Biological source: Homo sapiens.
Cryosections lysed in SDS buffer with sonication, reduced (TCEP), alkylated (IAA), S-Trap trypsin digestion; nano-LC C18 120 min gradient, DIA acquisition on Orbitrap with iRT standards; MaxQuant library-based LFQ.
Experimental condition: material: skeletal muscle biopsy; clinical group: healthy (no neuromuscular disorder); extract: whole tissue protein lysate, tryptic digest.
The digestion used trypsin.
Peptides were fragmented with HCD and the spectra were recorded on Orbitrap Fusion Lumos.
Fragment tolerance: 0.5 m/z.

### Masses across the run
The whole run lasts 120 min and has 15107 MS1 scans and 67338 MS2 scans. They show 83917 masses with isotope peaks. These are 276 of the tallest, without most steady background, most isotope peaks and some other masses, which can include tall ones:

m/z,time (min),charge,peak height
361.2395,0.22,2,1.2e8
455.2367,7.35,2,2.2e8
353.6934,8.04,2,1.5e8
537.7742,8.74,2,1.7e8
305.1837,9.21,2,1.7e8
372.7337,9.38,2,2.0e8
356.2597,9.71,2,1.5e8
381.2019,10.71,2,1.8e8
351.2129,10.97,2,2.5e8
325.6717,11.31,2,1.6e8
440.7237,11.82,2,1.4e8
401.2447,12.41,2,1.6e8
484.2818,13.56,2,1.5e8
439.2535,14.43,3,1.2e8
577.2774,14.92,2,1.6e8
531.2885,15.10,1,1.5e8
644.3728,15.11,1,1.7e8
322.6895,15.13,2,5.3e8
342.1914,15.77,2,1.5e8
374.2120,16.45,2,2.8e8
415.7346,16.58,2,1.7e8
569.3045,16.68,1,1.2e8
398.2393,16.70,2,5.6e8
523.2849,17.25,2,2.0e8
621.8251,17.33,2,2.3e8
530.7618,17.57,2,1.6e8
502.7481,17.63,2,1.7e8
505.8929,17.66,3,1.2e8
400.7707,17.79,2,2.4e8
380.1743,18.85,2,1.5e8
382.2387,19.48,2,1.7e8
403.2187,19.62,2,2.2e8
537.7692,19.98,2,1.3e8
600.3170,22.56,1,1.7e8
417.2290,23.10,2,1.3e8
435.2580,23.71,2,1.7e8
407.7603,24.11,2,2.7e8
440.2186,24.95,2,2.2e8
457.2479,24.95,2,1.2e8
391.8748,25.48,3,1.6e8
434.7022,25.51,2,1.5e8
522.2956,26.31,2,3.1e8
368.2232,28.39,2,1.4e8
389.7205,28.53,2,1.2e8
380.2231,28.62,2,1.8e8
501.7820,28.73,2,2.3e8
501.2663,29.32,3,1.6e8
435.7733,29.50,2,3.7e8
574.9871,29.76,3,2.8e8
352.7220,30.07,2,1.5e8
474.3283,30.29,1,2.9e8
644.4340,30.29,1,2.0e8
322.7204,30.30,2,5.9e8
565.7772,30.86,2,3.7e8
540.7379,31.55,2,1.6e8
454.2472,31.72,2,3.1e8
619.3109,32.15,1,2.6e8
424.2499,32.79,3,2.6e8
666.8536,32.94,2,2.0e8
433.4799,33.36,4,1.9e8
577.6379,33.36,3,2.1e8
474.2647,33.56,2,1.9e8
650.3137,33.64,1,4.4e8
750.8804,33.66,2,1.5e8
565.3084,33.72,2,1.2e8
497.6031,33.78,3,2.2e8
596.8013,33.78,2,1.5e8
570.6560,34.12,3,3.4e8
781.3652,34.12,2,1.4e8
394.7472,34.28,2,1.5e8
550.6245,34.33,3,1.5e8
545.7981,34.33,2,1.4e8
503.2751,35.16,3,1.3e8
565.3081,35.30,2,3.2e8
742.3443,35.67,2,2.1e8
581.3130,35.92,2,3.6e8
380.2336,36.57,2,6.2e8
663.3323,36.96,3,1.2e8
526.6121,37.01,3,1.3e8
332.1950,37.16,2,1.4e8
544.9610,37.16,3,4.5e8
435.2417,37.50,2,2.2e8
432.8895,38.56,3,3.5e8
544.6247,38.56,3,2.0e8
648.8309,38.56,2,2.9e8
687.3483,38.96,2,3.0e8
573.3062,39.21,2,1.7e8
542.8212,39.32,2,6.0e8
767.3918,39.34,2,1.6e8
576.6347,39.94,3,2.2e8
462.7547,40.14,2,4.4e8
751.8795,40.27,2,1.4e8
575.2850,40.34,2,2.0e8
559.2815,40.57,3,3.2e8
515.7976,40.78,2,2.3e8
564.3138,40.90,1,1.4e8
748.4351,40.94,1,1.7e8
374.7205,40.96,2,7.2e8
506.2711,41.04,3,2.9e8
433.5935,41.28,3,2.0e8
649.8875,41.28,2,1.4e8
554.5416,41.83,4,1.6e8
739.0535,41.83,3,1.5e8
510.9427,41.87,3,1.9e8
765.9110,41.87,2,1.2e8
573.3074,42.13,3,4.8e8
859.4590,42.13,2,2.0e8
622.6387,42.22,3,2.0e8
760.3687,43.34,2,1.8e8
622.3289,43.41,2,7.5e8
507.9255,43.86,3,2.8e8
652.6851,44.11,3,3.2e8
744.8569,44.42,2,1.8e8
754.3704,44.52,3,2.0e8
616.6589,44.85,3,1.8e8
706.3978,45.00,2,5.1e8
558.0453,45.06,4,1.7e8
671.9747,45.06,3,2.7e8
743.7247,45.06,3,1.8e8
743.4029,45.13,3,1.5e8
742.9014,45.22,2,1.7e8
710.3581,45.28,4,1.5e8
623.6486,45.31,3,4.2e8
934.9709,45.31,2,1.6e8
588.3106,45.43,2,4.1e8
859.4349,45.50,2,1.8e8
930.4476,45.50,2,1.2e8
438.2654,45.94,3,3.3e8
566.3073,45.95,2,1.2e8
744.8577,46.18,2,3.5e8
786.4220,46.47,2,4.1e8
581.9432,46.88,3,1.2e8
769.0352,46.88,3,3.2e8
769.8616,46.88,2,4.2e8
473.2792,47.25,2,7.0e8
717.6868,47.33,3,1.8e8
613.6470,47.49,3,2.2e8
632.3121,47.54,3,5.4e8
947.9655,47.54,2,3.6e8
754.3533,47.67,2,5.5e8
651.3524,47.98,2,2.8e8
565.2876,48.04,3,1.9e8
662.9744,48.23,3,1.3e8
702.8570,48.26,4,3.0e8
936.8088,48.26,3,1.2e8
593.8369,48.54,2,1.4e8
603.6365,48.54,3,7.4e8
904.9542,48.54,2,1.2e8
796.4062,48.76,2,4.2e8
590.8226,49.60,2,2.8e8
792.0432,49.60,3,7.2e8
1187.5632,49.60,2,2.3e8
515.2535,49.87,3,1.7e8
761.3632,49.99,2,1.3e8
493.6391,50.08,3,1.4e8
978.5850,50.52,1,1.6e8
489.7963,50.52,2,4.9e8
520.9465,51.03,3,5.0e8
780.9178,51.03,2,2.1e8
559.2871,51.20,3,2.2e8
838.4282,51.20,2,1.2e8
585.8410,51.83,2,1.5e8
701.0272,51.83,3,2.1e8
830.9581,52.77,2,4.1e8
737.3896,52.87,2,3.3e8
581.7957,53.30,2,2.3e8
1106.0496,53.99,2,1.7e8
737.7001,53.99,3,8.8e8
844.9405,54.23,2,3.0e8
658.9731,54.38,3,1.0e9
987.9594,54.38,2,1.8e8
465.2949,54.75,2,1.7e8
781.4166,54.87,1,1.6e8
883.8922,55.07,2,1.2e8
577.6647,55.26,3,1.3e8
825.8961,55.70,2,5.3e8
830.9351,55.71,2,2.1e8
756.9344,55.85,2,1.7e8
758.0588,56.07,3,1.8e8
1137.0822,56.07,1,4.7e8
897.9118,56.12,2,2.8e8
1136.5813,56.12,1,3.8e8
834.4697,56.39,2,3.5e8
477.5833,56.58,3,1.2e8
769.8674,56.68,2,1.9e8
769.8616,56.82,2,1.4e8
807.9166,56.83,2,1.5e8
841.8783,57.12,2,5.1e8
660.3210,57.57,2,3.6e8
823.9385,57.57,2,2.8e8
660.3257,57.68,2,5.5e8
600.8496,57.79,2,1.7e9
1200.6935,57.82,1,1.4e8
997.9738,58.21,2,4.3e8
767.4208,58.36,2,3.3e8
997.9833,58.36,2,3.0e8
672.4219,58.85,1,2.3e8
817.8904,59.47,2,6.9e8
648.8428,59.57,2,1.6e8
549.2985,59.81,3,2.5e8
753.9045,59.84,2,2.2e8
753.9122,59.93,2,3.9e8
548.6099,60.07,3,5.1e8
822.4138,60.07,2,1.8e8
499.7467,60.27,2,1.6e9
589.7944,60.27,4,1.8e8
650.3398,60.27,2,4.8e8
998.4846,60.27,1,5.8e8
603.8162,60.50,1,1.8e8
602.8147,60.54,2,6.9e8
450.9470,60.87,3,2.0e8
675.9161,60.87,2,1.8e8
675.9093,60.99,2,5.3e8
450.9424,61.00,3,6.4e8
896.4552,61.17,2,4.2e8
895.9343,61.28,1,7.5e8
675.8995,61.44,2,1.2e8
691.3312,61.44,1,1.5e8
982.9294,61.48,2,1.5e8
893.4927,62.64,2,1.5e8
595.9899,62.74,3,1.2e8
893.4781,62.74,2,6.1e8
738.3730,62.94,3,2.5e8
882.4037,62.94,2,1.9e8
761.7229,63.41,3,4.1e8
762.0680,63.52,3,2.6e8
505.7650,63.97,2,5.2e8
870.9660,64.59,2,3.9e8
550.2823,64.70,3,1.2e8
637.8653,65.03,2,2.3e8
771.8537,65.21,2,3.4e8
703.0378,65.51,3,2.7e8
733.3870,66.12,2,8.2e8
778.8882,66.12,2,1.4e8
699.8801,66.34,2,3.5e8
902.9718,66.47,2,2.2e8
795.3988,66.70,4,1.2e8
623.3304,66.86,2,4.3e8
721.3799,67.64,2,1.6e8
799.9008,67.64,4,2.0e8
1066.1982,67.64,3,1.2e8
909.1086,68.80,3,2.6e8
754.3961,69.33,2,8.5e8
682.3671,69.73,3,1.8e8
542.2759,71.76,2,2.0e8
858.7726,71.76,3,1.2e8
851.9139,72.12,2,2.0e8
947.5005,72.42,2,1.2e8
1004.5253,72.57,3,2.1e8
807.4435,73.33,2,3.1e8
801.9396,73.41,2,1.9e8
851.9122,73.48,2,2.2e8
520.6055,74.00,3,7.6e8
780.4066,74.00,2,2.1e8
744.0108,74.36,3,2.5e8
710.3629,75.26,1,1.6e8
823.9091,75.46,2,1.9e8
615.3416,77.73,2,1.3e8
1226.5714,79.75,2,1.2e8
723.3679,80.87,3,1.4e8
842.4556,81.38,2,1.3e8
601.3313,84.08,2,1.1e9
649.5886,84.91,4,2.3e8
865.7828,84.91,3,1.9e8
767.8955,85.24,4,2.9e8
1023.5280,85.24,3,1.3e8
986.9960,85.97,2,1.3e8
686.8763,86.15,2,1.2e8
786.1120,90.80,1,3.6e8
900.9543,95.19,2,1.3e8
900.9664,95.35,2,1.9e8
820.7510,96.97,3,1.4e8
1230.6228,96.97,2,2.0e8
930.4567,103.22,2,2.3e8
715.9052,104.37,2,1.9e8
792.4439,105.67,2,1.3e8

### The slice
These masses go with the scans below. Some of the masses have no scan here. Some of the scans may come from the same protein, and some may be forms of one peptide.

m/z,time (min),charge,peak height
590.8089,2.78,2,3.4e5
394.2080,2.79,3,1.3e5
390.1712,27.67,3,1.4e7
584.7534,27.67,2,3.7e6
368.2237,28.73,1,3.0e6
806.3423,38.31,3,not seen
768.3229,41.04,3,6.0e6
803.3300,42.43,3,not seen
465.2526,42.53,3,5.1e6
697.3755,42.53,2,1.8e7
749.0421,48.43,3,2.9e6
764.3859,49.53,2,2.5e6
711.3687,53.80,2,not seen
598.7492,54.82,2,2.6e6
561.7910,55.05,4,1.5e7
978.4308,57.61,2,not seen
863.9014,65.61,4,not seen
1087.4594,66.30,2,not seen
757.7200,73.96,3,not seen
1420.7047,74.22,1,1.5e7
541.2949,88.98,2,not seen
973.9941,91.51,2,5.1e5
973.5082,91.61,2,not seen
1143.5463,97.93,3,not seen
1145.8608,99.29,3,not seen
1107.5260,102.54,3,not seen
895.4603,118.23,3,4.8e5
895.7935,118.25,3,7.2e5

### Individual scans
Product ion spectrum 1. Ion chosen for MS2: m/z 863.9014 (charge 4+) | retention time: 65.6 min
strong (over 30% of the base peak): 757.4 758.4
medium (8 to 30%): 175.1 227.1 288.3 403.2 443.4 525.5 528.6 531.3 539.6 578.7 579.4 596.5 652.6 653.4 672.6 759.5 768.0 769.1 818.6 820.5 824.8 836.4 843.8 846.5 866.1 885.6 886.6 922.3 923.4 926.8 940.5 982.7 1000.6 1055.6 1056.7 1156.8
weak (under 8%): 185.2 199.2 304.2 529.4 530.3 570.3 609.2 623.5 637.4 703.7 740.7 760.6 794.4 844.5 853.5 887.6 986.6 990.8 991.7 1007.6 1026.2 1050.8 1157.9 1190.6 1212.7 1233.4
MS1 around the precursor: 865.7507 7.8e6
Peaks accounted for: y1+ +R 175.1; y2+ +E 304.2; y3+ +V 403.2; y4+ +Q 531.3; y6+ +PE 757.4; y7+ +K 885.6; y7++ 443.4; y9+ +GL 1055.6; y9++ 528.6; y10+ +T 1156.8; y11++ +F 652.6; b8+ 940.5; b9++ +H 539.6; b10+ +I 1190.6; b13++ +TDQ 768.0; b14++ +I 824.8; b16++ +GM(+15.99) 926.8; y14-H2O++ 866.1; b6-NH3+ 609.2; b7-H2O+ 794.4; b8-H2O+ 922.3; y6+ 13C 758.4; y7+ 13C 886.6; y9+ 13C 1056.7; y10+ 13C 1157.9
Assignment: EGSTHNWQHITDQIGM(+15.99)FC(+47.98)FTGLKPEQVER, 85%
Protein: Aspartate aminotransferase, mitochondrial (GOT2, P00505)

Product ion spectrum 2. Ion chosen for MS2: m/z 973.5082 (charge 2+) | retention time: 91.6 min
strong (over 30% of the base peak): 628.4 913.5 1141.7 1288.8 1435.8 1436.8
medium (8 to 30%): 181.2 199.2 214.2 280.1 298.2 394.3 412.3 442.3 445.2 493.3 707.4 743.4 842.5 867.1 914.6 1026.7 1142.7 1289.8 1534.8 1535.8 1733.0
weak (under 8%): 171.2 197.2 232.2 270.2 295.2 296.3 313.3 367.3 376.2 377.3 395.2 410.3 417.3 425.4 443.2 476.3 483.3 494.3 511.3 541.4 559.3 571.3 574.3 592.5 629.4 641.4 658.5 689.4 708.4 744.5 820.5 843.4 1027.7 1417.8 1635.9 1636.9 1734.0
Peaks accounted for: y2+ +GR 232.2; y4+ +PL 442.3; y6+ +GE 628.4; y7+ +D 743.4; y8+ +V 842.5; y9+ +A 913.5; y10+ +I 1026.7; y11+ +D 1141.7; y12+ +F 1288.8; y13+ +F 1435.8; y14+ +V 1534.8; y15+ +T 1635.9; y16+ +P 1733.0; y16++ 867.1; b2+ +VN 214.2; b4+ +PT 412.3; b5+ +V 511.3; b6+ +F 658.5; y4-NH3+ 425.4; y13-H2O+ 1417.8; b2-NH3+ 197.2; b4-H2O+ 394.3; b5-H2O+ 493.3; b6-NH3+ 641.4; a5+ 483.3; y4+ 13C 443.2; y6+ 13C 629.4; y7+ 13C 744.5; y8+ 13C 843.4; y9+ 13C 914.6; y10+ 13C 1027.7; y11+ 13C 1142.7; y12+ 13C 1289.8; y13+ 13C 1436.8; y14+ 13C 1535.8; y15+ 13C 1636.9; y16+ 13C 1734.0
Assignment: VNPTVFFDIAVDGEPLGR, 99%
Protein: Peptidyl-prolyl cis-trans isomerase A (PPIA, P62937)

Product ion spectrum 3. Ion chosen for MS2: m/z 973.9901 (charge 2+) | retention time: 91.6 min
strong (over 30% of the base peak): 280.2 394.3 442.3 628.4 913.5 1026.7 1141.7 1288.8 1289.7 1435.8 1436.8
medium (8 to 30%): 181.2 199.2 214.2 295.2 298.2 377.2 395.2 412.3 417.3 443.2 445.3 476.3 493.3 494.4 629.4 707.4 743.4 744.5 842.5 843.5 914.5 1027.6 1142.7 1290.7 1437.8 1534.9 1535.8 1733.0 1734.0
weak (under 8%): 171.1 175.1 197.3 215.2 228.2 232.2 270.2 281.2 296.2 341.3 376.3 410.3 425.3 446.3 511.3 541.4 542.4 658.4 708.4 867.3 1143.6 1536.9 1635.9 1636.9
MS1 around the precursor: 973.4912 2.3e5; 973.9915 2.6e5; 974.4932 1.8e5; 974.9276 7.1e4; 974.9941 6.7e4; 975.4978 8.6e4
Peaks accounted for: y1+ +R 175.1; y2+ +G 232.2; y4+ +PL 442.3; y6+ +GE 628.4; y7+ +D 743.4; y8+ +V 842.5; y9+ +A 913.5; y10+ +I 1026.7; y11+ +D 1141.7; y12+ +F 1288.8; y13+ +F 1435.8; y14+ +V 1534.9; y15+ +T 1635.9; y16+ +P 1733.0; y16++ 867.3; b2+ +VN 214.2; b4+ +PT 412.3; b5+ +V 511.3; b6+ +F 658.4; y4-NH3+ 425.3; b2-NH3+ 197.3; b4-H2O+ 394.3; b5-H2O+ 493.3; y4+ 13C 443.2; y6+ 13C 629.4; y7+ 13C 744.5; y8+ 13C 843.5; y9+ 13C 914.5; y10+ 13C 1027.6; y11+ 13C 1142.7; y12+ 13C 1289.7; y13+ 13C 1436.8; y14+ 13C 1535.8; y15+ 13C 1636.9
Assignment: VNPTVFFDIAVDGEPLGR as its M+1 isotope, 70%
Protein: Peptidyl-prolyl cis-trans isomerase A (PPIA, P62937), if the peptide is right

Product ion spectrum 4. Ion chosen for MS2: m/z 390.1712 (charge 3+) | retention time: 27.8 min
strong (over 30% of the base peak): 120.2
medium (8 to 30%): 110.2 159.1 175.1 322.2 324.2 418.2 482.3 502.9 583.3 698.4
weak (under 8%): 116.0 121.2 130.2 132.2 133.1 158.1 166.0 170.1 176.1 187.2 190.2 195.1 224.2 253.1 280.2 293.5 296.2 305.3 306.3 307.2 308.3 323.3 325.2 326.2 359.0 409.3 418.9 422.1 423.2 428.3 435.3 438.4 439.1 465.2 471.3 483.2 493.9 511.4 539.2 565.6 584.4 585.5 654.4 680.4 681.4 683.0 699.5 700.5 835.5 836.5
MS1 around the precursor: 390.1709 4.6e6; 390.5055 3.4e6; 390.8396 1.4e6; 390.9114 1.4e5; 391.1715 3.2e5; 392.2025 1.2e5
Peaks accounted for: y1+ +R 175.1; y2+ +F 322.2; y3+ +C(+57.02) 482.3; y4+ +T 583.3; y5+ +D 698.4; y6+ +H 835.5; y6++ 418.2; y7++ +W 511.4; y2-NH3+ 305.3; y3-NH3+ 465.2; y5-H2O+ 680.4; y6-H2O++ 409.3; imm(H) 110.2; imm(F) 120.2; imm(W) 159.1; y3+ 13C 483.2; y4+ 13C 584.4; y5+ 13C 699.5; y6+ 13C 836.5
Assignment: FWHDTC(+57.02)FR, 99%
Protein: Isoform 1 of Four and a half LIM domains protein 1 (FHL1, Q13642-1) (or a close relative)

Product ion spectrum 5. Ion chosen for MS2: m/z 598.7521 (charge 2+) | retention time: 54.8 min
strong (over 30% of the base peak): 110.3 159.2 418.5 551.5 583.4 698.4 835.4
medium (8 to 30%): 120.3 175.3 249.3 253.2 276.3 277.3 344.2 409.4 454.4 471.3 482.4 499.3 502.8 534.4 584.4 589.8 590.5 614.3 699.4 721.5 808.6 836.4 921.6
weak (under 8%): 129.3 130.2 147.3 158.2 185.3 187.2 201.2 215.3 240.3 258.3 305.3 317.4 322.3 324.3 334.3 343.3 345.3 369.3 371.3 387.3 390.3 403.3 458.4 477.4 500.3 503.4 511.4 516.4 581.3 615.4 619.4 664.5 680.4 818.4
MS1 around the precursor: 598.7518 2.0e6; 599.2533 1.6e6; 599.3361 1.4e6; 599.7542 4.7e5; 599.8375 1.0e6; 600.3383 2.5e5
Against scan 4, this peptide measures about 28.00 Da heavier. The peaks in common include that scan's y1+, y2+, y3+, y4+, y5+, y6+, y6++ and y7++.
Peaks accounted for: y1+ +R 175.3; y2+ +F 322.3; y3+ +C(+57.02) 482.4; y4+ +T 583.4; y5+ +D 698.4; y6+ +H 835.4; y6++ 418.5; y7++ +W 511.4; b3+ +(+27.99)-FWH 499.3; b4+ +D 614.3; y1-NH3+ 158.2; y2-NH3+ 305.3; y5-H2O+ 680.4; y6-NH3+ 818.4; y6-H2O++ 409.4; b2-H2O+ 344.2; a2+ 334.3; a3+ 471.3; precursor-H2O++ 589.8; imm(H) 110.3; imm(F) 120.3; imm(W) 159.2; y4+ 13C 584.4; b4+ 13C 615.4; y5+ 13C 699.4; y6+ 13C 836.4
Assignment: (+27.99)-FWHDTC(+57.02)FR, 65%
Protein: Isoform 1 of Four and a half LIM domains protein 1 (FHL1, Q13642-1) (or a close relative), if the peptide is right

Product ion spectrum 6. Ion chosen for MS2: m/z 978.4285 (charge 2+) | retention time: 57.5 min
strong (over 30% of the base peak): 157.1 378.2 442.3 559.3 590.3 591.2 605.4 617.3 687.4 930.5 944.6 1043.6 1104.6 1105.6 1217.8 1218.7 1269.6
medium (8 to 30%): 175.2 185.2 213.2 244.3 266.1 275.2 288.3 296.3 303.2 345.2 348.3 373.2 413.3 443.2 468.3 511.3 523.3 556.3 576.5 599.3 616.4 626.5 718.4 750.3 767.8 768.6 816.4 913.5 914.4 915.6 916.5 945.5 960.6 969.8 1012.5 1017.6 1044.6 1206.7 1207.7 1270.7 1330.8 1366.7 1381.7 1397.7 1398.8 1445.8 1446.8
Peaks accounted for: y3+ +C(+57.02)AK 378.2; y5+ +PD 590.3; y6+ +C(+57.02) 750.3; y7+ +Y 913.5; y8+ +V 1012.5; y10+ +EQ 1269.6; y11+ +Q 1397.7; y12++ +H 767.8; b2+ +(+27.99)-FV 275.2; b4+ +FH 559.3; b5+ +Q 687.4; b6+ +E 816.4; b7+ +Q 944.6; b8+ +V 1043.6; b9+ +Y 1206.7; b10+ +C(+57.02) 1366.7; y10-H2O++ 626.5; a7+ 916.5; precursor-H2O++ 969.8; y5+ 13C 591.2; b8+ 13C 1044.6; y10+ 13C 1270.7; y11+ 13C 1398.8
Assignment: (+27.99)-FVFHQEQVYC(+57.02)PDC(+57.02)AK, 65%
Protein: Isoform 1 of Four and a half LIM domains protein 1 (FHL1, Q13642-1) (or a close relative), if the peptide is right

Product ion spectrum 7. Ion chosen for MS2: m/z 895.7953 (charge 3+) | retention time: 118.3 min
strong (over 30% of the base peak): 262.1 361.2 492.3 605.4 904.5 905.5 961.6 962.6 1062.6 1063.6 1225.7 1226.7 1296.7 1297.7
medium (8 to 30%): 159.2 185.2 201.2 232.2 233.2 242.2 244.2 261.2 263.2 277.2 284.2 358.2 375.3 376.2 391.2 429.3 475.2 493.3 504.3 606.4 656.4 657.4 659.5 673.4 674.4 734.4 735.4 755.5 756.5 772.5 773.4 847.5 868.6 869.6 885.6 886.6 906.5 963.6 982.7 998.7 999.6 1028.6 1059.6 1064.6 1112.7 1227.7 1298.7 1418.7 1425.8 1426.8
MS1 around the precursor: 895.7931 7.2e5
Peaks accounted for: y2+ +GR 232.2; y3+ +E 361.2; y4+ +M 492.3; y5+ +L 605.4; y6+ +E 734.4; y7+ +L 847.5; y8+ +G 904.5; y9+ +G 961.6; y10+ +T 1062.6; y11+ +Y 1225.7; y12+ +A 1296.7; y13+ +E 1425.8; b2+ +FN 262.1; b3+ +I 375.3; b4+ +Q(+0.98) 504.3; b6+ +GL 674.4; b8+ +VI 886.6; b9+ +I 999.6; y4-NH3+ 475.2; b2-H2O+ 244.2; b3-NH3+ 358.2; b6-H2O+ 656.4; b7-H2O+ 755.5; b8-H2O+ 868.6; b9-NH3+ 982.7; y4+ 13C 493.3; y10+ 13C 1063.6; y11+ 13C 1226.7; y13+ 13C 1426.8
Assignment: FNIQ(+0.98)GLVIIGGFEAYTGGLELMEGR, 45%; or FN(+0.98)IQGLVIIGGFEAYTGGLELMEGR, 40%; or FNIQGLVIIGGFEAYTGGLELMEGR as its M+1 isotope, 10%
Protein: ATP-dependent 6-phosphofructokinase, muscle type (PFKM, P08237)

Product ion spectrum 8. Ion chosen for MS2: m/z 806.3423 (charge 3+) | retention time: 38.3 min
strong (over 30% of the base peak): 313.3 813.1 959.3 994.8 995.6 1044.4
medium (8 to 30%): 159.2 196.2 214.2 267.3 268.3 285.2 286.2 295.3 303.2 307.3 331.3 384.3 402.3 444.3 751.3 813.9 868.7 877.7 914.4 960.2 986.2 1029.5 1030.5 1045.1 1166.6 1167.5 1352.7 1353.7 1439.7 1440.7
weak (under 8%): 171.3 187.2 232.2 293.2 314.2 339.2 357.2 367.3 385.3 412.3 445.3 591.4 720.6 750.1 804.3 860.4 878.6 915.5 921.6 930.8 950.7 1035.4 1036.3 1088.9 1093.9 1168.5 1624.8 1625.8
Peaks accounted for: y2+ +C(+57.02)K 307.3; y3+ +H 444.3; y4+ +F 591.4; y5+ +C(+57.02) 751.3; y6+ +Y 914.4; y7+ +D 1029.5; y8+ +H 1166.6; y9+ +W 1352.7; y10+ +S 1439.7; y10++ 720.6; y12+ +GQ 1624.8; y12++ 813.1; y13++ +E 877.7; y14++ +Y 959.3; y15++ +A 994.8; y16++ +V 1044.4; y17++ +V 1093.9; b3+ +GSS 232.2; b4+ +V 331.3; b3-H2O+ 214.2; b4-H2O+ 313.3; b5-H2O+ 412.3; a4+ 303.2; a5+ 402.3; imm(W) 159.2; y3+ 13C 445.3; y6+ 13C 915.5; y7+ 13C 1030.5; y8+ 13C 1167.5; y9+ 13C 1353.7; y10+ 13C 1440.7; y12+ 13C 1625.8
Assignment: GSSVVAYEGQSWHDYC(+57.02)FHC(+57.02)K, 99%
Protein: Isoform 1 of Four and a half LIM domains protein 1 (FHL1, Q13642-1) (or a close relative)

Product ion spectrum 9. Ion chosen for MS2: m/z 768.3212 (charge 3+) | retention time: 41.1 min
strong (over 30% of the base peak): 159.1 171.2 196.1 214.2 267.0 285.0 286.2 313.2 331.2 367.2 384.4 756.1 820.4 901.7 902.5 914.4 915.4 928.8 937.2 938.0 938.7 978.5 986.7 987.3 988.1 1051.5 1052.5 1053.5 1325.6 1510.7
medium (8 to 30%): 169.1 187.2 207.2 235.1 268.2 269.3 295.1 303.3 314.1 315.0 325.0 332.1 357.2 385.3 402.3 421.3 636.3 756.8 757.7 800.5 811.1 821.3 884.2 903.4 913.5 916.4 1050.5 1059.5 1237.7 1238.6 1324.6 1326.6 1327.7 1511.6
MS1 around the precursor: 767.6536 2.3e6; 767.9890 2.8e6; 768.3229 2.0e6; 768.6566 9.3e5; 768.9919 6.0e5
Against scan 8, the neutral mass is about 114.06 Da lighter. Shared peaks include scan 8's b4+. Moved by the same mass: that scan's y6+ to 800.5, y8+ to 1052.5, y9+ to 1238.6, y10+ to 1325.6, y12+ to 1510.7.
Peaks accounted for: y6+ 800.5; y8+ +HD 1052.5; y9+ +W 1238.6; y10+ +S 1325.6; y12+ +GQ 1510.7; y12++ 756.1; y13++ +E 820.4; y14++ +Y 901.7; y15++ +A 937.2; y16++ +V 987.3; b4+ 331.2; b10+ 978.5; b3-H2O+ 214.2; b4-H2O+ 313.2; a4+ 303.3; a5+ 402.3; a7+ 636.3; imm(W) 159.1; y8+ 13C 1053.5; y10+ 13C 1326.6; y12+ 13C 1511.6
Assignment: GSSVVAYEGQSWHDYCFHCK, 99%
Protein: Isoform 1 of Four and a half LIM domains protein 1 (FHL1, Q13642-1) (or a close relative)

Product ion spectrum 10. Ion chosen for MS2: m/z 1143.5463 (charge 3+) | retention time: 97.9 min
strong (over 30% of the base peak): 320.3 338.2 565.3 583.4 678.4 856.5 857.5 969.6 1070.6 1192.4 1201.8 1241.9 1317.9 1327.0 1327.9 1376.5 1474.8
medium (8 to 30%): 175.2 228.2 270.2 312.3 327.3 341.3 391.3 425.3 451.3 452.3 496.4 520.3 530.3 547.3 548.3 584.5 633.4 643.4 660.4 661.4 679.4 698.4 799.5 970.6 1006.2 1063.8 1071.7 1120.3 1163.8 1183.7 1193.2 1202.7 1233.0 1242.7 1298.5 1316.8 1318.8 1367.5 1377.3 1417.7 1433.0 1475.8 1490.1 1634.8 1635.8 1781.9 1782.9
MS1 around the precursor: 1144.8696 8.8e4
Peaks accounted for: y2+ +HR 312.3; y3+ +L 425.3; y4+ +A 496.4; y5+ +S 583.4; y6+ +D 698.4; y7+ +T 799.5; y8+ +G 856.5; y9+ +I 969.6; y10+ +T 1070.6; y11+ +M 1201.8; y12+ +D 1316.8; y13+ +T 1417.7; y14+ +G 1474.8; y15+ +C(+57.02) 1634.8; y16+ +F 1781.9; y17+++ +D 633.4; y18++ +N 1006.2; y19++ +D 1063.8; y20++ +I 1120.3; y21++ +S 1163.8; y22++ +G 1192.4; y23++ +V 1241.9; y24++ +L 1298.5; y25++ +G 1327.0; y26++ +V 1376.5; y27++ +I 1433.0; y28++ +N 1490.1; b3+ +SSY 338.2; b4+ +L 451.3; b5+ +N 565.3; b6+ +I 678.4; y25-H2O++ 1317.9; b3-H2O+ 320.3; b5-H2O+ 547.3; b5-NH3+ 548.3; b6-H2O+ 660.4; b6-NH3+ 661.4; y1+ or b2+ 175.2; y5+ 13C 584.5; b6+ 13C 679.4; y8+ 13C 857.5; y9+ 13C 970.6; y10+ 13C 1071.7; y11+ 13C 1202.7; y14+ 13C 1475.8; y15+ 13C 1635.8; y16+ 13C 1782.9
Assignment: SSYLNIVGLVGSIDNDFC(+57.02)GTDMTIGTDSALHR, 99%
Protein: ATP-dependent 6-phosphofructokinase, muscle type (PFKM, P08237)

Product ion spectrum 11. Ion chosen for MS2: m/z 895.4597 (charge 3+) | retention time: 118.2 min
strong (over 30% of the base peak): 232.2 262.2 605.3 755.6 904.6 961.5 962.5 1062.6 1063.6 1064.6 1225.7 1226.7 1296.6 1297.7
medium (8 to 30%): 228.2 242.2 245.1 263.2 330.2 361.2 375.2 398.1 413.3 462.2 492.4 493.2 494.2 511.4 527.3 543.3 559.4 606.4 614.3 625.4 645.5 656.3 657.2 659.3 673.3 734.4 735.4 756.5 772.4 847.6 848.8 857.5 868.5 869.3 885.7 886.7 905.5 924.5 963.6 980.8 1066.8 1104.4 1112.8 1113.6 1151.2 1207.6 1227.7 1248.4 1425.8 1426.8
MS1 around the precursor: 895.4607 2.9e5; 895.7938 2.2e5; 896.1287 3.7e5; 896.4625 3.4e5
Peaks accounted for: y2+ +GR 232.2; y3+ +E 361.2; y4+ +M 492.4; y5+ +L 605.3; y6+ +E 734.4; y7+ +L 847.6; y8+ +G 904.6; y9+ +G 961.5; y10+ +T 1062.6; y11+ +Y 1225.7; y12+ +A 1296.6; y13+ +E 1425.8; b2+ +FN 262.2; b3+ +I 375.2; b6+ +QGL 673.3; b7+ +V 772.4; b8+ +I 885.7; b11+ +IGG 1112.8; y11-H2O+ 1207.6; b2-NH3+ 245.1; b5-NH3+ 543.3; b6-NH3+ 656.3; b8-NH3+ 868.5; y5+ 13C 606.4; y6+ 13C 735.4; y8+ 13C 905.5; y9+ 13C 962.5; y10+ 13C 1063.6; y13+ 13C 1426.8
Assignment: FNIQGLVIIGGFEAYTGGLELMEGR, 99%
Protein: ATP-dependent 6-phosphofructokinase, muscle type (PFKM, P08237)

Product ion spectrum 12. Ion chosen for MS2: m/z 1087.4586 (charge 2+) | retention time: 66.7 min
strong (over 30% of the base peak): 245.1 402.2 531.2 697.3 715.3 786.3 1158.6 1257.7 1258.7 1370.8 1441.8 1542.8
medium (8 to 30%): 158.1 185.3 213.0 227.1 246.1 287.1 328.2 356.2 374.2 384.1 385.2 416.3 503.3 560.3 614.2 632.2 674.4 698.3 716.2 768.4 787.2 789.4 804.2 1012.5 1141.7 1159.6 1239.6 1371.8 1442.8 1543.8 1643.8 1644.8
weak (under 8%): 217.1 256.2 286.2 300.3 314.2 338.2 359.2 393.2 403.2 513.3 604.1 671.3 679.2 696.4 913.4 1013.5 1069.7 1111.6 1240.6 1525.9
Peaks accounted for: none made
Assignment: not identified

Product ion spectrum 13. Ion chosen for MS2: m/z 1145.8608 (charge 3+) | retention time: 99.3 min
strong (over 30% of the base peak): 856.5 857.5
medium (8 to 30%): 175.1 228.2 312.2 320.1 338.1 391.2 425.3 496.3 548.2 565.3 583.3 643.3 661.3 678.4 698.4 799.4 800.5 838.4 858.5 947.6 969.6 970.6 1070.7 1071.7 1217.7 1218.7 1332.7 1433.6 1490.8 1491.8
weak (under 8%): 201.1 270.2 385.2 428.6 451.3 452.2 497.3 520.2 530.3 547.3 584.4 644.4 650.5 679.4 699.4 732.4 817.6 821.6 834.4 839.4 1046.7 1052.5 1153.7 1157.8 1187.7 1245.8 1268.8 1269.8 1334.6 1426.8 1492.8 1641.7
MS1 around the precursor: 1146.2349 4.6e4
Against scan 10, the neutral mass is about 6.94 Da heavier. The peaks in common include scan 10's y3+, y4+, y5+, y6+, y7+, y8+, y9+ and y10+. Shifted by that mass: that scan's y15+ to 1641.7.
Peaks accounted for: y2+ +HR 312.2; y3+ +L 425.3; y4+ +A 496.3; y5+ +S 583.3; y6+ +D 698.4; y7+ +T 799.4; y8+ +G 856.5; y9+ +I 969.6; y10+ +T 1070.7; y11+ +M(+15.99) 1217.7; y12+ +D 1332.7; y13+ +T 1433.6; y14+ +G 1490.8; y15+ +C(+47.98) 1641.7; y15++ 821.6; b3+ +SSY 338.1; b4+ +L 451.3; b5+ +N 565.3; b6+ +I 678.4; b8+ +VG 834.4; b9+ +L 947.6; b10+ +V 1046.7; y8-H2O+ 838.4; b3-H2O+ 320.1; b5-H2O+ 547.3; b5-NH3+ 548.2; b6-NH3+ 661.3; a6+ 650.5; y1+ or b2+ 175.1; y5+ 13C 584.4; b6+ 13C 679.4; y6+ 13C 699.4; y7+ 13C 800.5; y8-H2O+ 13C 839.4; y8+ 13C 857.5; y9+ 13C 970.6; y10+ 13C 1071.7; y11+ 13C 1218.7
Assignment: SSYLNIVGLVGSIDNDFC(+47.98)GTDM(+15.99)TIGTDSALHR, 90%
Protein: ATP-dependent 6-phosphofructokinase, muscle type (PFKM, P08237)

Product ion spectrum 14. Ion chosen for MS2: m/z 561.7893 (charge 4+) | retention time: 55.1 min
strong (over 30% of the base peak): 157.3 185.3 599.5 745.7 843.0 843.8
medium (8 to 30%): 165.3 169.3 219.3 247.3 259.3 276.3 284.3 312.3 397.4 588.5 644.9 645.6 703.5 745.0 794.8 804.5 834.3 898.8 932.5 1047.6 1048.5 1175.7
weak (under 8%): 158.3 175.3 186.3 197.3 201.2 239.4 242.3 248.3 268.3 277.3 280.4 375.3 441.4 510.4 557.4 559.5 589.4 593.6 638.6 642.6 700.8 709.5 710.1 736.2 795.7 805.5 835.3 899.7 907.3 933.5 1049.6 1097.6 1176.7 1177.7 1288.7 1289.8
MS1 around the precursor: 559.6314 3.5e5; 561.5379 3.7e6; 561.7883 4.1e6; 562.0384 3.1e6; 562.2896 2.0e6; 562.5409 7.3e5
Peaks accounted for: y1+ +R 175.3; y2+ +H 312.3; y3+ +E 441.4; y4+ +F 588.5; y5+ +D 703.5; y6+ +T 804.5; y10++ 645.6; y11++ +E 710.1; y12++ +A 745.7; y14++ +PV 843.8; b2+ +AL 185.3; b3+ +V 284.3; b5+ +FQ 559.5; y15-H2O++ 898.8; b6-H2O+ 638.6; a2+ or y1-H2O+ 157.3; y4+ 13C 589.4; y6+ 13C 805.5
Assignment: ALVFQPVAELKDQ(+0.98)TDFEHR, 45%; or ALVFQ(+0.98)PVAELKDQTDFEHR, 30%; or ALVFQPVAELKDQTDFEHR as its M+1 isotope, 10%
Protein: ATP-dependent 6-phosphofructokinase, muscle type (PFKM, P08237)

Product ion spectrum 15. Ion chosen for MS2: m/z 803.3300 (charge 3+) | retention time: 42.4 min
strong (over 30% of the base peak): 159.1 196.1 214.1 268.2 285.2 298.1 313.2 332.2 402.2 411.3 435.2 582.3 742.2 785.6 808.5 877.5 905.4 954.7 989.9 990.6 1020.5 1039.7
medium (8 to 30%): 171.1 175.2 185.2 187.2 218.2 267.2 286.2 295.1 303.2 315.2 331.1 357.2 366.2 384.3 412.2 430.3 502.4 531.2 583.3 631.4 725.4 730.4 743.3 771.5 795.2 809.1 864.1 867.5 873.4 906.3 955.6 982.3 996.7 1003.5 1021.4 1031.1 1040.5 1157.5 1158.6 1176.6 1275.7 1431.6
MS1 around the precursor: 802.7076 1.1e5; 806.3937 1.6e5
Against scan 8, this peptide measures about 9.04 Da lighter. Recurring here: scan 8's b4+. Moved by the same mass: that scan's y2+ to 298.1, y3+ to 435.2, y4+ to 582.3, y5+ to 742.2, y6+ to 905.4.
Peaks accounted for: y2+ +C(+47.98)K 298.1; y3+ +H 435.2; y3++ 218.2; y4+ +F 582.3; y5+ +C(+57.02) 742.2; y6+ +Y 905.4; y7+ +D 1020.5; y8+ +H 1157.5; y12++ 808.5; y14++ +YE 954.7; y15++ +A 989.9; y16++ +V 1039.7; b4+ 331.1; b5+ +V 430.3; y5-NH3+ 725.4; y13-H2O++ 864.1; b3-H2O+ 214.1; b4-H2O+ 313.2; a4+ 303.2; imm(W) 159.1; y5+ 13C 743.3; y6+ 13C 906.3; y7+ 13C 1021.4; y8+ 13C 1158.6
Assignment: GSSVVAYEGQSWHDYC(+57.02)FHC(+47.98)K, 90%
Protein: Isoform 1 of Four and a half LIM domains protein 1 (FHL1, Q13642-1) (or a close relative)

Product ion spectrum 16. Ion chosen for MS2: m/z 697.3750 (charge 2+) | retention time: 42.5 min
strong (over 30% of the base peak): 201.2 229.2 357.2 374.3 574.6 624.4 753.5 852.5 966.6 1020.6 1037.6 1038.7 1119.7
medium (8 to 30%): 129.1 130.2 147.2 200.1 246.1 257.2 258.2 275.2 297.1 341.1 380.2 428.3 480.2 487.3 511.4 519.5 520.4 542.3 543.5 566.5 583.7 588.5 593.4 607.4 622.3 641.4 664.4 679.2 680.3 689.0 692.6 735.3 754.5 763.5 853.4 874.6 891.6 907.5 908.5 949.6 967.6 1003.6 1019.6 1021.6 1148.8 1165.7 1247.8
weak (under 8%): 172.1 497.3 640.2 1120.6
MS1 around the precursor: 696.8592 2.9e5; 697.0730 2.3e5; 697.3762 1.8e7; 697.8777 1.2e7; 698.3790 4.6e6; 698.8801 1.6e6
Peaks accounted for: y1+ +K 147.2; y2+ +Q 275.2; y3+ +V 374.3; y4+ +L 487.3; y5+ +H 624.4; y6+ +E 753.5; y7+ +V 852.5; y8+ +N 966.6; y9+ +A 1037.6; y9++ 519.5; y10+ +Q 1165.7; y10++ 583.7; y11++ +L 640.2; b2+ +DL 229.2; b3+ +Q 357.2; b4+ +A 428.3; b5+ +N 542.3; b6+ +V 641.4; b8+ +EH 907.5; b9+ +L 1020.6; b10+ +V 1119.7; b11+ +Q 1247.8; y1-H2O+ 129.1; y2-H2O+ 257.2; y2-NH3+ 258.2; y5-NH3+ 607.4; y9-H2O+ 1019.6; b9-NH3+ 1003.6; a2+ 201.2; y6+ 13C 754.5; y7+ 13C 853.4; y8+ 13C 967.6; b9+ 13C 1021.6; y9+ 13C 1038.7; b10+ 13C 1120.6
Assignment: DLQANVEHLVQK, 99%
Protein: ATP-dependent 6-phosphofructokinase, muscle type (PFKM, P08237)

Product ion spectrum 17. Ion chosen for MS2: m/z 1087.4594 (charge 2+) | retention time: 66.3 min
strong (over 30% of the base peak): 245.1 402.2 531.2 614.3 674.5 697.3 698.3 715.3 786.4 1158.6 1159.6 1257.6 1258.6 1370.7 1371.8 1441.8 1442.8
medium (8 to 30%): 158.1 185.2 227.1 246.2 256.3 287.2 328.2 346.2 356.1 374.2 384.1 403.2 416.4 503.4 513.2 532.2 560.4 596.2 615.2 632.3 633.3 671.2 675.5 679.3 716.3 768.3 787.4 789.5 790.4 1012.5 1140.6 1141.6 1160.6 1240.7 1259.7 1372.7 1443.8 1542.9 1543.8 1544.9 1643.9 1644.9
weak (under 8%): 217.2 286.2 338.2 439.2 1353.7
Peaks accounted for: none made
Assignment: no reliable match

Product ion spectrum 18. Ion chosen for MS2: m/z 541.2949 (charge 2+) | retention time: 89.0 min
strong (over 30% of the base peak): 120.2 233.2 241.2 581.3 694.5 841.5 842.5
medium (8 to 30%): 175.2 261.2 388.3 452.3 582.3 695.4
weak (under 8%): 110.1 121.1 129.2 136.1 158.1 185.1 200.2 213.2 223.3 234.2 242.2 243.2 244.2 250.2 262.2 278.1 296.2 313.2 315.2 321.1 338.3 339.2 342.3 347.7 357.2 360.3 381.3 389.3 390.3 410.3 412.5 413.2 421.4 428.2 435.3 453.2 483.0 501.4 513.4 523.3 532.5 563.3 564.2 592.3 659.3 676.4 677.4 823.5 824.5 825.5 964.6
Peaks accounted for: y1+ +R 175.2; y5+ 581.3; y6+ +L 694.5; b3+ +QKM 388.3; b4+ +L 501.4; y5-H2O+ 563.3; y6-NH3+ 677.4; a3+ 360.3; precursor-H2O++ 532.5; imm(Y) 136.1; b3+ 13C 389.3; y5+ 13C 582.3; y6+ 13C 695.4
Assignment: QKMLYAATR, 90%
Protein: Twinfilin-1 (TWF1, Q12792)

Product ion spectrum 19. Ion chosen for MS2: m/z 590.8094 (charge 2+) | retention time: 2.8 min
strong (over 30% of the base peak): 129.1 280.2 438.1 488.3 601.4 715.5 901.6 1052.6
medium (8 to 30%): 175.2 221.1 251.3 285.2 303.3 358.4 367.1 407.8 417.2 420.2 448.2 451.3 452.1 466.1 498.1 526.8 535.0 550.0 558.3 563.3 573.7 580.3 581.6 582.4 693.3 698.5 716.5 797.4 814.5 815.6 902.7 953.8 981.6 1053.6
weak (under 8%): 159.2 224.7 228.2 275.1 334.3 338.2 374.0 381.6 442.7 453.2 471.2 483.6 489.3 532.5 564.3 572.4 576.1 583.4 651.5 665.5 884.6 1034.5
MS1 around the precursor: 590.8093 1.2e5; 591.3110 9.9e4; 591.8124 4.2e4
Peaks accounted for: y1+ +R 175.2; y2+ +K 303.3; y3+ +N 417.2; y4+ +A 488.3; y5+ +L 601.4; y6+ +N 715.5; y6++ 358.4; y7+ +V 814.5; y7++ 407.8; y8+ +S 901.6; y8++ 451.3; y9+ +C(+47.98) 1052.6; y9++ 526.8; b2+ +KC(+47.98) 280.2; b3+ +S 367.1; b5+ +VN 580.3; b6+ +L 693.3; y2-H2O+ 285.2; y4-NH3+ 471.2; y8-NH3+ 884.6; y9-H2O+ 1034.5; b4-H2O+ 448.2; b5-NH3+ 563.3; a6+ 665.5; y4+ 13C 489.3; y6+ 13C 716.5; y7+ 13C 815.6; y8+ 13C 902.7; y9+ 13C 1053.6
Assignment: KC(+47.98)SVNLANKR, 90%
Protein: Isoform 1 of Four and a half LIM domains protein 1 (FHL1, Q13642-1) (or a close relative)

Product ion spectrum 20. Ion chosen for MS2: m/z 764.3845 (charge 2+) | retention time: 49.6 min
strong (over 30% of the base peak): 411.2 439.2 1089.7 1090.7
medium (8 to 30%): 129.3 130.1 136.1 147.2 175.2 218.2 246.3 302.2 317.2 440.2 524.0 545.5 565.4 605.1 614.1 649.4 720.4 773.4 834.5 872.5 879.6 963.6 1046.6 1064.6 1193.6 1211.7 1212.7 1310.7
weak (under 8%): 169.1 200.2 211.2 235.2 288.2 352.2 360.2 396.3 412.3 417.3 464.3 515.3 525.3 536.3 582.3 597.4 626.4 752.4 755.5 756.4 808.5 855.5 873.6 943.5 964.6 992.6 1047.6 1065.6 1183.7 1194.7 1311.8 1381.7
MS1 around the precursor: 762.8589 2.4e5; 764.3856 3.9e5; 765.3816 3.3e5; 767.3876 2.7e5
Peaks accounted for: y1+ +K 147.2; y2+ +A 218.2; y3+ +V 317.2; y4+ +F 464.3; y5+ +T 565.4; y7+ +NE 808.5; y8+ +A 879.6; y9+ +L 992.6; y10+ +P 1089.7; y10++ 545.5; y11++ +H 614.1; b2+ +(+27.99)-C(+57.02)L 302.2; b3+ +H 439.2; b4+ +P 536.3; b5+ +L 649.4; b6+ +A 720.4; b7+ +N 834.5; b8+ +E 963.6; b9+ +T 1064.6; b10+ +F 1211.7; b11+ +V 1310.7; b12+ +A 1381.7; y1-H2O+ 129.3; y2-H2O+ 200.2; y11-H2O++ 605.1; b9-H2O+ 1046.6; b10-H2O+ 1193.6; a3+ 411.2; a10+ 1183.7; precursor-H2O++ 755.5; b3+ 13C 440.2; b8+ 13C 964.6; b9+ 13C 1065.6; y10+ 13C 1090.7; b10+ 13C 1212.7; b11+ 13C 1311.8
Assignment: (+27.99)-C(+57.02)LHPLANETFVAK, 75%
Protein: Isoform 1 of Four and a half LIM domains protein 1 (FHL1, Q13642-1) (or a close relative), if the peptide is right

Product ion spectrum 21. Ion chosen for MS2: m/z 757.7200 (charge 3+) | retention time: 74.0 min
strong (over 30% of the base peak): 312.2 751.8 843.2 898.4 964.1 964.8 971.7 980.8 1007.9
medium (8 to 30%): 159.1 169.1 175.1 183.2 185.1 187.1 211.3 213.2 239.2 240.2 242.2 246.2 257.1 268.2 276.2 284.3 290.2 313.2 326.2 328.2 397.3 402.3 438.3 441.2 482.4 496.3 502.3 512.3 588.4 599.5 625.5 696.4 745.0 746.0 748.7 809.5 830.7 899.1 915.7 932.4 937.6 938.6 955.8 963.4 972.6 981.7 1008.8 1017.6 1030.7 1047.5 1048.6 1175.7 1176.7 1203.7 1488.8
Peaks accounted for: y1+ +R 175.1; y3+ +EH 441.2; y7+ 932.4; y8+ +D 1047.5; y9+ +K 1175.7; y12+ +AEL 1488.8; y12++ 745.0; y14++ +PV 843.2; b2+ +(+27.99)-AL 213.2; a2+ 185.1; a3+ 284.3; y2+ or b3+ 312.2; y4+ or y9++ 588.4; b17-H2O++ or y16-H2O++ 971.7; y16++ or b17++ 980.8; precursor-H2O+++ 751.8; y8+ 13C 1048.6; y9+ 13C 1176.7
Assignment: (+27.99)-ALVFQPVAELKDQTDFEHR, 50%
Protein: ATP-dependent 6-phosphofructokinase, muscle type (PFKM, P08237), if the peptide is right

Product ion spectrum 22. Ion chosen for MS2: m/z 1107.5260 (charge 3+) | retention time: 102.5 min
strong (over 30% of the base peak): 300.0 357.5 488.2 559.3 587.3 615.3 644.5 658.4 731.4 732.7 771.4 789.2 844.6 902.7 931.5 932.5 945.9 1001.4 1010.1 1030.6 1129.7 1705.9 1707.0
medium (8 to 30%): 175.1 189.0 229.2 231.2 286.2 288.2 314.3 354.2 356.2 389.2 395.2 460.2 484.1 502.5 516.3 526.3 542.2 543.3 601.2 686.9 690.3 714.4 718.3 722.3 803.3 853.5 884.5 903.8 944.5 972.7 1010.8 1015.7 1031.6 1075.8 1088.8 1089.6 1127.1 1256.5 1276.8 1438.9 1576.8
Peaks accounted for: y1+ +R 175.1; y6+ 644.5; y7+ +S 731.4; y8+ +L 844.6; y9+ +S 931.5; y10+ +V 1030.6; y11+ +V 1129.7; y14+ +PAC(+305.07) 1705.9; y14++ 853.5; y17++ +PDT 1010.1; b2+ +MG 189.0; b3+ +V 288.2; b5+ +EA 488.2; b7+ +VM 718.3; b8++ +A 395.2; b10+ +LL 1015.7; y7-NH3+ 714.4; b8-H2O+ 771.4; b9-H2O+ 884.5; a4+ 389.2; a6+ 559.3; b6+ or y5+ 587.3; y9+ 13C 932.5; y10+ 13C 1031.6; y14+ 13C 1707.0
Assignment: MGVEAVMALLEGTPDTPAC(+305.07)VVSLSGNQAVR, 85%
Protein: ATP-dependent 6-phosphofructokinase, muscle type (PFKM, P08237)

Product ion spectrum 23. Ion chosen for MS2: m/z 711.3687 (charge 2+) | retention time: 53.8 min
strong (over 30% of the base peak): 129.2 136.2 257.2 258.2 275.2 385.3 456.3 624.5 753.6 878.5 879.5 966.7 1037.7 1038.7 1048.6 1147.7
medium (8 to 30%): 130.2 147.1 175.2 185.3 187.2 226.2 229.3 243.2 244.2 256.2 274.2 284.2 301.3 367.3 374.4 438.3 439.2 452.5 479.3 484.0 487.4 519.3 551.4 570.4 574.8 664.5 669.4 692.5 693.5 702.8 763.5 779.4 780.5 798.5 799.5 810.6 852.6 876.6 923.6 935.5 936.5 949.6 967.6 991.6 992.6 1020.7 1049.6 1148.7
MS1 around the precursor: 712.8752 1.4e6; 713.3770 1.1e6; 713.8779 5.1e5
Peaks accounted for: y1+ +K 147.1; y2+ +Q 275.2; y3+ +V 374.4; y4+ +L 487.4; y5+ +H 624.5; y6+ +E 753.6; y7+ +V 852.6; y8+ +N 966.7; y8++ 484.0; y9+ +A 1037.7; b2+ +(+27.99)-DL 257.2; b3+ +Q 385.3; b4+ +A 456.3; b5+ +N 570.4; b6+ +V 669.4; b7+ +E 798.5; b8+ +H 935.5; b9+ +L 1048.6; b10+ +V 1147.7; y1-H2O+ 129.2; y9-NH3+ 1020.7; b3-H2O+ 367.3; b4-H2O+ 438.3; b4-NH3+ 439.2; a2+ 229.3; b8+ 13C 936.5; y8+ 13C 967.6; y9+ 13C 1038.7; b9+ 13C 1049.6
Assignment: (+27.99)-DLQANVEHLVQK, 35%
Protein: ATP-dependent 6-phosphofructokinase, muscle type (PFKM, P08237), if the peptide is right

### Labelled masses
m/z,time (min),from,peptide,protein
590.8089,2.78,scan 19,KC(+47.98)SVNLANKR,FHL1 (or a close relative)
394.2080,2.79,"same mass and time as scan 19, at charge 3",KC(+47.98)SVNLANKR,FHL1 (or a close relative)
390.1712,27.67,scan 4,FWHDTC(+57.02)FR,FHL1 (or a close relative)
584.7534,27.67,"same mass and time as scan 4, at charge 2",FWHDTC(+57.02)FR,FHL1 (or a close relative)
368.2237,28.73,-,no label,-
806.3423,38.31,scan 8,GSSVVAYEGQSWHDYC(+57.02)FHC(+57.02)K,FHL1 (or a close relative)
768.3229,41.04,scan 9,GSSVVAYEGQSWHDYCFHCK,FHL1 (or a close relative)
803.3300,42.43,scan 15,GSSVVAYEGQSWHDYC(+57.02)FHC(+47.98)K,FHL1 (or a close relative)
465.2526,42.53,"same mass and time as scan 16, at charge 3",DLQANVEHLVQK,PFKM
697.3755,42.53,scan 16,DLQANVEHLVQK,PFKM
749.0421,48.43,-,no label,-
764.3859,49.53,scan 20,(+27.99)-C(+57.02)LHPLANETFVAK (uncertain),"FHL1 (or a close relative), if the peptide is right"
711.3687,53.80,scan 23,(+27.99)-DLQANVEHLVQK (only a guess),"PFKM, if the peptide is right"
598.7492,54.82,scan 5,(+27.99)-FWHDTC(+57.02)FR (uncertain),"FHL1 (or a close relative), if the peptide is right"
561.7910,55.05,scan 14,ALVFQPVAELKDQ(+0.98)TDFEHR (modification uncertain),PFKM
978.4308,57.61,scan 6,(+27.99)-FVFHQEQVYC(+57.02)PDC(+57.02)AK (uncertain),"FHL1 (or a close relative), if the peptide is right"
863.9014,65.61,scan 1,EGSTHNWQHITDQIGM(+15.99)FC(+47.98)FTGLKPEQVER,GOT2
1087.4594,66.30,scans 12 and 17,no label,-
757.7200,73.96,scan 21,(+27.99)-ALVFQPVAELKDQTDFEHR (uncertain),"PFKM, if the peptide is right"
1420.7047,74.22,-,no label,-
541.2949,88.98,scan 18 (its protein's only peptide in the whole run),QKMLYAATR,TWF1 (rests on one peptide)
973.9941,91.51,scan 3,VNPTVFFDIAVDGEPLGR as its M+1 isotope (uncertain),"PPIA, if the peptide is right"
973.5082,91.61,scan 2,VNPTVFFDIAVDGEPLGR,PPIA
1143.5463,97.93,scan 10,SSYLNIVGLVGSIDNDFC(+57.02)GTDMTIGTDSALHR,PFKM
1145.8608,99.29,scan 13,SSYLNIVGLVGSIDNDFC(+47.98)GTDM(+15.99)TIGTDSALHR,PFKM
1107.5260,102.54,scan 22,MGVEAVMALLEGTPDTPAC(+305.07)VVSLSGNQAVR,PFKM
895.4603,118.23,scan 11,FNIQGLVIIGGFEAYTGGLELMEGR,PFKM
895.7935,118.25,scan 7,FNIQ(+0.98)GLVIIGGFEAYTGGLELMEGR (modification uncertain),PFKM

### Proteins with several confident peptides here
- Scans 4, 8, 9, 15 and 19: 3 peptides of Isoform 1 of Four and a half LIM domains protein 1 (FHL1, Q13642-1). These scans cover residues 60-67 and 234-263 of its 280 residues. Each could also come from a close relative. Scans 5, 6 and 20 may belong here too.
- Scans 7, 10, 11, 13, 14, 16 and 22: 5 peptides of ATP-dependent 6-phosphofructokinase, muscle type (PFKM, P08237). These scans cover residues 153-184, 316-345, 488-512, 604-615 and 717-735 of its 780 residues. Scans 21 and 23 may belong here too.